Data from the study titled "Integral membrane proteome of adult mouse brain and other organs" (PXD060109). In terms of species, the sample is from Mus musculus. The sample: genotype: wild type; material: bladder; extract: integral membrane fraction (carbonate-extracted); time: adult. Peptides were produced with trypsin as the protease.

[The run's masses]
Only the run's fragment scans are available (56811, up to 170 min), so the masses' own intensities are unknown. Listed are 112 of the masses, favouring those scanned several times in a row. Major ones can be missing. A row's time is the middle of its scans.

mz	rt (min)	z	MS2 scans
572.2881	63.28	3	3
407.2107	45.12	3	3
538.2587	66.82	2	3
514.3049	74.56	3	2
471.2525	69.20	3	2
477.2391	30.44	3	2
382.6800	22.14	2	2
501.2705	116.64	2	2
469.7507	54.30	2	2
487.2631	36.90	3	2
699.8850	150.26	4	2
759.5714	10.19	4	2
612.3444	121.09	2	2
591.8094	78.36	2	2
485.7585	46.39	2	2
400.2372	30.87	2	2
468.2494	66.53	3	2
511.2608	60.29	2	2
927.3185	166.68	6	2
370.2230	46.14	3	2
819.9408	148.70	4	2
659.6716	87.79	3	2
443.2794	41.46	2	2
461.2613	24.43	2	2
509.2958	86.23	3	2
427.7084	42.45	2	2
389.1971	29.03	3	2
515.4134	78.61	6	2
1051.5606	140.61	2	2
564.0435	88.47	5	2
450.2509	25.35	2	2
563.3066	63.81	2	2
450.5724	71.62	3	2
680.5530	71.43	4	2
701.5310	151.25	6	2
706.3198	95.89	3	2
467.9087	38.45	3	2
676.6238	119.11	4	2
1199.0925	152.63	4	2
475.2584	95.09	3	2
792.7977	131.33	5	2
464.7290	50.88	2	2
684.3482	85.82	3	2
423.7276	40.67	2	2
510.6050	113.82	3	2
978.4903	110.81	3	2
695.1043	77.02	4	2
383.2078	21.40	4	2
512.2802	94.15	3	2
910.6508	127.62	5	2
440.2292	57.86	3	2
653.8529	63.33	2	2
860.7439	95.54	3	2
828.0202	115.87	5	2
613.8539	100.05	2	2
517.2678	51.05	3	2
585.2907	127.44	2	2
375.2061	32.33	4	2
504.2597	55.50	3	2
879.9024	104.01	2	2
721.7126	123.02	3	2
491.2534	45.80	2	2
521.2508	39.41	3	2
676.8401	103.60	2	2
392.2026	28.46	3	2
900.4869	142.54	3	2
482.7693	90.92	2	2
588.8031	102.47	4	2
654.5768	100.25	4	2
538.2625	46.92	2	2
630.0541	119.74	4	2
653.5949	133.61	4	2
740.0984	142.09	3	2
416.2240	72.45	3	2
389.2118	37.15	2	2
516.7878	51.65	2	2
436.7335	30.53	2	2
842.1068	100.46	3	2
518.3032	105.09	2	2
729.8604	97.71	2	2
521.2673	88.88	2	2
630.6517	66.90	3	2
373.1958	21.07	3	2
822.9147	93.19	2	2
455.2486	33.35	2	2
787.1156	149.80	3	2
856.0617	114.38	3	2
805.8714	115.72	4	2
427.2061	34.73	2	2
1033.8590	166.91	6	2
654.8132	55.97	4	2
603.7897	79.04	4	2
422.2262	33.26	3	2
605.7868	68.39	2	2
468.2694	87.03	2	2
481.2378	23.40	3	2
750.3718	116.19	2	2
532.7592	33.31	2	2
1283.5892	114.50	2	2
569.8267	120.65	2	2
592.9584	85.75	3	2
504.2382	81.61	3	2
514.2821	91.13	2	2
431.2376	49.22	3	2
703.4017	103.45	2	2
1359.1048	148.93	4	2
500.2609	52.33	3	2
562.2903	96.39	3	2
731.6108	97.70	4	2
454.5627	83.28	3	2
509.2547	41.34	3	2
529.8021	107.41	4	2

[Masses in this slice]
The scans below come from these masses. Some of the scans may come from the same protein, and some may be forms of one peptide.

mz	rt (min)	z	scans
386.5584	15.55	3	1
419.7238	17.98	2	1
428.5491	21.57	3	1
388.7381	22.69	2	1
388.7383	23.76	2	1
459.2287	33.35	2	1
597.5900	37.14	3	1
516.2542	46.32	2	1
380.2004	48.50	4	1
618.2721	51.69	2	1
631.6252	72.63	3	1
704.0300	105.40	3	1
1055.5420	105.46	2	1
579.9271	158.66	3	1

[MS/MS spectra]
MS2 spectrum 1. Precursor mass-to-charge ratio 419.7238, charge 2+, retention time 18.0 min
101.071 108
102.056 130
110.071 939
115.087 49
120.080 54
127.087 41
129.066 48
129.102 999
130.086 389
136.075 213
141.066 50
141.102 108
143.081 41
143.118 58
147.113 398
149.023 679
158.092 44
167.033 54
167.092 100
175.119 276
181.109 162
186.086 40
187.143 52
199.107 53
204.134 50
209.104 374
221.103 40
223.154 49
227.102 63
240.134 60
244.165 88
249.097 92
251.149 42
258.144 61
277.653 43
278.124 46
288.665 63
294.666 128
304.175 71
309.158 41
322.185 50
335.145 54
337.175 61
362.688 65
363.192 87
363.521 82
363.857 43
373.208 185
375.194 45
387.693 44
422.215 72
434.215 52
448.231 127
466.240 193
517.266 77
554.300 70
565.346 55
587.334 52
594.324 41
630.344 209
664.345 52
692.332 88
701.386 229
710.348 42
Interpreted peaks: y1 (147.11), y3 (373.21), y5 (517.27), y6 (630.34), y7 (701.39), b2 (209.10), b3 (322.19), b5 (466.24), b7 (692.33), y1-H2O (129.10), y1-NH3 (130.09), y2-H2O (258.14), b3-H2O (304.18), b5-H2O (448.23), a2 (181.11), a7 (664.35), int. PE-CO (199.11), int. PE (227.10), immonium E (102.06), immonium H (110.07)
Top candidate: HALGSPEK, probability 0.99

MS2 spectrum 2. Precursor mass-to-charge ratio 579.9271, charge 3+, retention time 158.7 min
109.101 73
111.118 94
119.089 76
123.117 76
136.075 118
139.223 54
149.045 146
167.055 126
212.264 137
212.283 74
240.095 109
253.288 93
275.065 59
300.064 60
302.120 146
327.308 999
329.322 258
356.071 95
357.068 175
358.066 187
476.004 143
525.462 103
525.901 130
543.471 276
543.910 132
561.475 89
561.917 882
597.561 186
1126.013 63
Interpreted peaks: none made
Top candidate: unknown

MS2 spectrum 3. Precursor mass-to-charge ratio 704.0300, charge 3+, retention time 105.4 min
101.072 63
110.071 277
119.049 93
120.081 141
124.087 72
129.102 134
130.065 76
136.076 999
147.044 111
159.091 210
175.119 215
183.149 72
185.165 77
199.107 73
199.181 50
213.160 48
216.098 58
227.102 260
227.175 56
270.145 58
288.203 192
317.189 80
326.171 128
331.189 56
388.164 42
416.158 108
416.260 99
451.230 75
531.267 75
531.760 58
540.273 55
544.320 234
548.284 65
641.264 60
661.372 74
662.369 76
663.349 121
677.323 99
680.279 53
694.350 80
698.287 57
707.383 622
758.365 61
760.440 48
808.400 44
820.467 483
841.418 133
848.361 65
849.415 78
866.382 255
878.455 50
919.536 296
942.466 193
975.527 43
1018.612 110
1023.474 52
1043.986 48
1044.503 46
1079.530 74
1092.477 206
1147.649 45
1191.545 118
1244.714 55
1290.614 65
Interpreted peaks: y1 (175.12), y2 (288.20), y3 (416.26), y4 (544.32), y5 (707.38), y6 (820.47), y7 (919.54), y8 (1018.61), y9 (1147.65), b4 (416.16), b6 (641.26), b7 (698.29), b9 (866.38), b11 (1092.48), b12 (1191.55), b13 (1290.61), b7-H2O (680.28), a4 (388.16), int. VI-CO (185.17), int. PE-CO (199.11), int. VI (213.16), int. PE (227.10), int. PEV (326.17), int. PQGPA (451.23), int. PQGPAP (548.28), immonium Q (101.07), immonium Y (136.08)
Top candidate: TGPC(+57.02)PQGPAPEVVIYQQLR, probability 0.99

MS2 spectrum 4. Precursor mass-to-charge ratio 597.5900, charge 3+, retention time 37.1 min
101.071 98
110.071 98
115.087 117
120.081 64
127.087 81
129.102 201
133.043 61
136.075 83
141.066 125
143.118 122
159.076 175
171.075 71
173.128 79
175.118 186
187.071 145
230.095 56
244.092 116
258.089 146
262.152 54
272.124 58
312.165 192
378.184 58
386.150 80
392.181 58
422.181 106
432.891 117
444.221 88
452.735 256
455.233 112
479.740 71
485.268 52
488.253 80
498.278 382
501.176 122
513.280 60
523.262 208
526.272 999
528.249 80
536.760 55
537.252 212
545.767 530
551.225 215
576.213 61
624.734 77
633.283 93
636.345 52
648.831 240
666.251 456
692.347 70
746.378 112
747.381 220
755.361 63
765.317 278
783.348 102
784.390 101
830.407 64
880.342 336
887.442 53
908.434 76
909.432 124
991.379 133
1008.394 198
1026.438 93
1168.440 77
Interpreted peaks: y1 (175.12), y2 (262.15), y3 (422.18), y4 (551.23), y5 (666.25), y6 (765.32), y7 (880.34), y8 (1008.39), y9 (1168.44), b5 (455.23), b6 (526.27), b7++ (312.17), b8 (783.35), b8++ (392.18), b10 (1026.44), y8-NH3 (991.38), y9-NH3++ (576.21), y10-NH3++ (624.73), a6 (498.28), a8 (755.36), int. PC(+57.02)Q (386.15), int. PC(+57.02)QD (501.18), immonium Q (101.07), immonium C(cam) (133.04)
Top candidate: SRGPGAPC(+57.02)QDVDEC(+57.02)SR, probability 0.99

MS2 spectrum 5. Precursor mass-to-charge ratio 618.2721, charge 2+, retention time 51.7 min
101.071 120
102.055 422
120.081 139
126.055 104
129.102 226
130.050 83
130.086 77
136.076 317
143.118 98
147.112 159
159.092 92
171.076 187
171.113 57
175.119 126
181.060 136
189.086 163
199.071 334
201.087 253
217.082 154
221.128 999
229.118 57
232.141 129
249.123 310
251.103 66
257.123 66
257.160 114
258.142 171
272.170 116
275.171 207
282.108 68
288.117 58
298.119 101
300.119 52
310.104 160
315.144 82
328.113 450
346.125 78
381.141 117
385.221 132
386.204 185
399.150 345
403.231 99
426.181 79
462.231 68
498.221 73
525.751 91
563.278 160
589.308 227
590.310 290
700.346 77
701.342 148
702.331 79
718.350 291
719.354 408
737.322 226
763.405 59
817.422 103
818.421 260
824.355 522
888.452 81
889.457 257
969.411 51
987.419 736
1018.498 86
Interpreted peaks: none made
Top candidate: unassigned

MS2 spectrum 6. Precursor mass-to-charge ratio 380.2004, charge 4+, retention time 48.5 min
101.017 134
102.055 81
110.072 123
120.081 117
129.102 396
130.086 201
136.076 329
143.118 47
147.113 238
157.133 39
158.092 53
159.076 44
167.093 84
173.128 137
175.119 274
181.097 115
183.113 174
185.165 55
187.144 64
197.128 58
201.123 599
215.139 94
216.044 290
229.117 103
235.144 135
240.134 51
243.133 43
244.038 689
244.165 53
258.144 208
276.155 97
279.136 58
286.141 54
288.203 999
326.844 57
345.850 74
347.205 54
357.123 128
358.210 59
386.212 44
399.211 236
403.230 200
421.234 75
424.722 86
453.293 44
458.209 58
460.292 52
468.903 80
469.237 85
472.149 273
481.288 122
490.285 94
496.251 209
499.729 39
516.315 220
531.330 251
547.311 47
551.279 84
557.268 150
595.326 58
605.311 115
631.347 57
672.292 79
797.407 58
Interpreted peaks: y1 (147.11), y2 (276.16), y4 (490.29), y5 (605.31), y7++ (424.72), b2 (286.14), y1-H2O (129.10), y1-NH3 (130.09), y9-H2O++ (551.28), a1 (143.12), a2 (258.14), immonium E (102.06)
Top candidate: (+57.02)-LDLRDDKDTIEK, probability 0.20 or LDLRD(+57.02)DKDTIEK, probability 0.05 or LD(+57.02)LRDDKDTIEK, probability 0.05

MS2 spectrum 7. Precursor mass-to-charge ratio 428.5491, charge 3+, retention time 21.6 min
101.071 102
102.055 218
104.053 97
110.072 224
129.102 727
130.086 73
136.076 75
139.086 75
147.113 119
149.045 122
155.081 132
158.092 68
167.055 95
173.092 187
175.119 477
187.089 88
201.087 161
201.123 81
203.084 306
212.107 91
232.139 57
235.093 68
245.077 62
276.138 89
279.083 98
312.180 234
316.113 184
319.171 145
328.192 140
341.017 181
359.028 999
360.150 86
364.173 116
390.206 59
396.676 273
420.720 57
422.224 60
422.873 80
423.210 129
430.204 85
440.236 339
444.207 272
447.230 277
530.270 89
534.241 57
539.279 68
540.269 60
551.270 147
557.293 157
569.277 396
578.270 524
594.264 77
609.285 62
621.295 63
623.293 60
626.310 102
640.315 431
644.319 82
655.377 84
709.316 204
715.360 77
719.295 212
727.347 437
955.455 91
Interpreted peaks: y1 (175.12), y2 (312.18), y3 (440.24), y4 (569.28), y5 (640.32), y6 (727.35), y6++ (364.17), y7++ (420.72), y8 (955.46), y10++ (578.27), b4 (444.21), b5 (557.29), b6 (644.32), b7 (715.36), y1-NH3 (158.09), y3-H2O (422.22), y3-NH3 (423.21), y3-NH3++ (212.11), y4-H2O (551.27), y4-H2O++ (276.14), y5-NH3 (623.29), y9-NH3++ (534.24), b5-H2O (539.28), b5-NH3 (540.27), b6-H2O (626.31), precursor-NH3+++ (422.87), int. AE-CO (173.09), int. AE (201.09), int. LS (201.12), int. ED (245.08), int. AED (316.11), immonium Q (101.07), immonium E (102.06), immonium H (110.07)
Top candidate: KAEDLSAEQHR, probability 0.99

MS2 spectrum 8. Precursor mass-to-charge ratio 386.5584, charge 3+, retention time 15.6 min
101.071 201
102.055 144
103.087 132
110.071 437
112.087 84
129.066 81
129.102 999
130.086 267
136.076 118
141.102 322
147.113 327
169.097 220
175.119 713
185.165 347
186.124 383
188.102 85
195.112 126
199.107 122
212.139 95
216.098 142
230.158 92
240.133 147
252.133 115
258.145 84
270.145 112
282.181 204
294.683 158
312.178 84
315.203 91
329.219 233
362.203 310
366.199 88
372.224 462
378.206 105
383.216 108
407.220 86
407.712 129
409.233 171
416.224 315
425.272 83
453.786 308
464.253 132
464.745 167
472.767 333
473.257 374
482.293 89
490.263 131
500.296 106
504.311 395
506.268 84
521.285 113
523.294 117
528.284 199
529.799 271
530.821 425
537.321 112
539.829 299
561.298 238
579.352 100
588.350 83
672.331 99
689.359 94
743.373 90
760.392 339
Interpreted peaks: y1 (147.11), y3 (362.20), y4 (490.26), y5 (561.30), y6 (689.36), y7 (760.39), y8++ (473.26), y9++ (529.80), y1-H2O (129.10), y1-NH3 (130.09), y2-NH3 (258.15), y6-NH3 (672.33), y7-NH3 (743.37), y8-H2O++ (464.25), y8-NH3++ (464.75), y9-NH3++ (521.29), a2 (185.17), immonium Q (101.07)
Top candidate: VLK(+57.02)AQAQSQK, probability 0.90

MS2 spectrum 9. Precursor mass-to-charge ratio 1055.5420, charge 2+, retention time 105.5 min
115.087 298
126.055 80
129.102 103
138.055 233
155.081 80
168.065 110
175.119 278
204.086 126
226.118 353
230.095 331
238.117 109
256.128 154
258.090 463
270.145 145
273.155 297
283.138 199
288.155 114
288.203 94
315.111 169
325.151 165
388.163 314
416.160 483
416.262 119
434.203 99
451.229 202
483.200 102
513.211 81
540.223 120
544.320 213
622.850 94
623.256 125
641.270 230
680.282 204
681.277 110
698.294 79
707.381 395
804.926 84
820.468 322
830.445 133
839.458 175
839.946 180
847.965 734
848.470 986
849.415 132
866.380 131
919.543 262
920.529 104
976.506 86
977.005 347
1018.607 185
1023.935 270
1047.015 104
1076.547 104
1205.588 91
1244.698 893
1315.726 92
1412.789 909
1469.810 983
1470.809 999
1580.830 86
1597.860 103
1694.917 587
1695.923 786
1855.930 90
Same neutral mass as scan 3, at another charge and at about the same time. Shared peaks include scan 3's y1, y2, y3, y4, y5, y6, y7 and y8.
Interpreted peaks: y1 (175.12), y2 (288.20), y3 (416.26), y4 (544.32), y5 (707.38), y6 (820.47), y7 (919.54), y8 (1018.61), y10 (1244.70), y10++ (622.85), y11 (1315.73), y12 (1412.79), y13 (1469.81), y14 (1597.86), y15 (1694.92), y15++ (847.97), y17++ (976.51), b3 (256.13), b4 (416.16), b5 (513.21), b6 (641.27), b7 (698.29), b9 (866.38), y14-NH3 (1580.83), y15-NH3++ (839.46), b3-H2O (238.12), b6-H2O (623.26), b7-H2O (680.28), a4 (388.16), precursor-NH3++ (1047.02), int. GP (155.08), int. PQ (226.12), int. PC(+57.02)-CO (230.10), int. PC(+57.02) (258.09), int. PQG (283.14), int. GPC(+57.02) (315.11), int. PQGPA (451.23), int. PC(+57.02)PQ (483.20), int. PC(+57.02)PQG (540.22), y15++ M+1 (848.47), y13 M+1 (1470.81), y15 M+1 (1695.92)
Top candidate: TGPC(+57.02)PQGPAPEVVIYQQLR, probability 0.99

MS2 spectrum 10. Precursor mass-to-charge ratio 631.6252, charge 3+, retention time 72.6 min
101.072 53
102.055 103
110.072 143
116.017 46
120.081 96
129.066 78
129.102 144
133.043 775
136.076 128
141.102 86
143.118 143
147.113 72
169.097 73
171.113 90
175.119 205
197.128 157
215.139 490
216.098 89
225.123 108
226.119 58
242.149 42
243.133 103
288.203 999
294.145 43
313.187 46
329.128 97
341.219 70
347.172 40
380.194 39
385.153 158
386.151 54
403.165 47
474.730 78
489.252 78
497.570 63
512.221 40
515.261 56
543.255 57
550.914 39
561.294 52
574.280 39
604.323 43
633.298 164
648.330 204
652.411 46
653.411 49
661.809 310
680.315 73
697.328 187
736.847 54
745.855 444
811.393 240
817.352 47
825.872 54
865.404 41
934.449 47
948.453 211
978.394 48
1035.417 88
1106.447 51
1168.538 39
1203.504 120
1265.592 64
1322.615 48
Interpreted peaks: y1 (175.12), y2 (288.20), y5 (561.29), y6 (648.33), y7 (811.39), y8 (948.45), y8++ (474.73), y10 (1168.54), y11 (1265.59), y11++ (633.30), y12 (1322.62), y12++ (661.81), y13++ (697.33), y14++ (745.86), y14+++ (497.57), y15++ (825.87), y15+++ (550.91), b2 (243.13), b3 (403.17), y14-H2O++ (736.85), y15-NH3++ (817.35), b2-H2O (225.12), b3-H2O (385.15), a1 (102.06), a2 (215.14), int. AG-CO (101.07), int. AG (129.07), int. PA-CO (141.10), int. PA (169.10), int. PAG (226.12), int. C(+57.02)PA (329.13), int. PAGPG (380.19), int. C(+57.02)PAG (386.15), int. PAGPGY (543.26), immonium H (110.07), immonium C(cam) (133.04), immonium Y (136.08)
Top candidate: EIC(+57.02)PAGPGYHYSASDLR, probability 0.99

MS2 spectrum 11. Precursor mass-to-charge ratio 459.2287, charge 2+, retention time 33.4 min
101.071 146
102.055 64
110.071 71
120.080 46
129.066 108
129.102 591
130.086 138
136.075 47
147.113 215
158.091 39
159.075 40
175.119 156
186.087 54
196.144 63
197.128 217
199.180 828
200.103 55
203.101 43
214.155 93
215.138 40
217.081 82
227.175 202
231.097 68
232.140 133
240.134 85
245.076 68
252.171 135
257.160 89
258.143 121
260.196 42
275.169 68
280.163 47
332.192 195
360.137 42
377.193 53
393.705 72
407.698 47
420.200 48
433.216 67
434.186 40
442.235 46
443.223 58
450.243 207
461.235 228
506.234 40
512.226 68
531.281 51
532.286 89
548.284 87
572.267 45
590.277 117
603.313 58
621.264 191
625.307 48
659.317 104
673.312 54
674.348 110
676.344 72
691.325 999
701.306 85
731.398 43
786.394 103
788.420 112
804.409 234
Interpreted peaks: none made
Top candidate: no confident match

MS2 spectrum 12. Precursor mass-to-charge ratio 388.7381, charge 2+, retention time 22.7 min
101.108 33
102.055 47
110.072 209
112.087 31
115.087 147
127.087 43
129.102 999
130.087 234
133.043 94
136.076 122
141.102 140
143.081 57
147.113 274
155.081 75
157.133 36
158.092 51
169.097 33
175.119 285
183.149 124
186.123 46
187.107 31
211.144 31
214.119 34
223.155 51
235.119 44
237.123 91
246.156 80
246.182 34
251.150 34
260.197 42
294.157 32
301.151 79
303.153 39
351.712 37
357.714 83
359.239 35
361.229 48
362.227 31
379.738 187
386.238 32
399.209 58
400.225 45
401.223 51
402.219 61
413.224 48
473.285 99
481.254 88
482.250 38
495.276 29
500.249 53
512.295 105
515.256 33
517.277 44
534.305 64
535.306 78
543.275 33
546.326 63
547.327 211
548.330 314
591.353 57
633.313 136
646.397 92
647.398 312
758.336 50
Interpreted peaks: y1 (147.11), y2 (260.20), b4 (386.24), b5 (517.28), y1-H2O (129.10), y1-NH3 (130.09), y4-NH3 (473.29), b5-NH3 (500.25), precursor-H2O++ (379.74), immonium K (101.11)
Top candidate: TGKVMIK, probability 0.85

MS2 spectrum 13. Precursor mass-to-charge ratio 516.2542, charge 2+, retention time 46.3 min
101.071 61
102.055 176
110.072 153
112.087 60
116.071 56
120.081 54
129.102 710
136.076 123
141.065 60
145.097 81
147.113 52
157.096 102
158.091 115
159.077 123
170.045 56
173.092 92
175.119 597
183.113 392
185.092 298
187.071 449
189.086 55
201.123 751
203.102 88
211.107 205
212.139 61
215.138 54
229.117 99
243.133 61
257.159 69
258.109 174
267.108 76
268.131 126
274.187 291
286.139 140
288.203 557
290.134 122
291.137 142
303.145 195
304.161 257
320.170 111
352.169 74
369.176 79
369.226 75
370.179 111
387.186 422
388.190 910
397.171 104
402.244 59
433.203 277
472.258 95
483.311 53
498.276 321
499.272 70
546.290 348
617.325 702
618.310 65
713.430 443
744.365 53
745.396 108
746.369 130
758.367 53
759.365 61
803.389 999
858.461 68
Interpreted peaks: y1 (175.12), y2 (304.16), y3 (433.20), y4 (546.29), y5 (617.33), y6 (746.37), y7 (803.39), b2 (229.12), b3 (286.14), y1-NH3 (158.09), b2-H2O (211.11), b3-H2O (268.13), b4-H2O (397.17), a1 (102.06), a2 (201.12), int. GEA (258.11), immonium R-NH3 (112.09)
Top candidate: EVGEALEER, probability 0.99

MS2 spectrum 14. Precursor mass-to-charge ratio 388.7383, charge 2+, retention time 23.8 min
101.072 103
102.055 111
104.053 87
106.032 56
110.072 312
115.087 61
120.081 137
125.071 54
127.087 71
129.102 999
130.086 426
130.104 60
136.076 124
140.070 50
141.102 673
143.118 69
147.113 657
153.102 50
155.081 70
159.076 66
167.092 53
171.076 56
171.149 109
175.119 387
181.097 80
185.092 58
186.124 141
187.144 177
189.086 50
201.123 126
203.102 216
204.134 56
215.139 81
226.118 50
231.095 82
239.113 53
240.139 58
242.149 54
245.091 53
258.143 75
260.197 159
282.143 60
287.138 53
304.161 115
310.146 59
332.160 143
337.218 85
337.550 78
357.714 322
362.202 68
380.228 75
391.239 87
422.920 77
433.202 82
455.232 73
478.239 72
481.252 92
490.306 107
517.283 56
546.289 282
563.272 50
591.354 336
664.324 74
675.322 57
The same precursor as scan 12. Shared peaks include that scan's b5, y1 and y2.
Interpreted peaks: y1 (147.11), y2 (260.20), y3 (391.24), y4 (490.31), b2 (159.08), b5 (517.28), y1-H2O (129.10), y1-NH3 (130.09), precursor-NH3++ (380.23), immonium M (104.05), y1-H2O M+1 (130.10)
Top candidate: TGKVMIK, probability 0.98

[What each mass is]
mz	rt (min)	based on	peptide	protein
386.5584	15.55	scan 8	VLK(+57.02)AQAQSQK	Rpl34
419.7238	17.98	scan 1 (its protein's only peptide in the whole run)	HALGSPEK	Tbc1d10a (rests on one peptide)
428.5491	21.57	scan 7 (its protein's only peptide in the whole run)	KAEDLSAEQHR	Mboat1 (rests on one peptide)
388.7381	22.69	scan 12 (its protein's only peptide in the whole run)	TGKVMIK	Tmem63c (rests on one peptide)
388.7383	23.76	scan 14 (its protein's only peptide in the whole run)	TGKVMIK	Tmem63c (rests on one peptide)
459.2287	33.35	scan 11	unknown	-
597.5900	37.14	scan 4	SRGPGAPC(+57.02)QDVDEC(+57.02)SR	Ltbp4
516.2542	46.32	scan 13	EVGEALEER	Ccdc127
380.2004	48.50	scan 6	(+57.02)-LDLRDDKDTIEK (only a guess)	Rac1 (or a close relative), if the peptide is right
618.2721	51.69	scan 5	unknown	-
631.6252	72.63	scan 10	EIC(+57.02)PAGPGYHYSASDLR	Ltbp4
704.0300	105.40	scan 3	TGPC(+57.02)PQGPAPEVVIYQQLR	Ptgr1
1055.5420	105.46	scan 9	TGPC(+57.02)PQGPAPEVVIYQQLR	Ptgr1
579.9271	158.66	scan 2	unknown	-

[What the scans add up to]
- Scans 4 and 10: 2 peptides of Latent-transforming growth factor beta-binding protein 4 (Ltbp4, Q8K4G1). These scans cover residues 456-472 and 786-801 of its 1666 residues.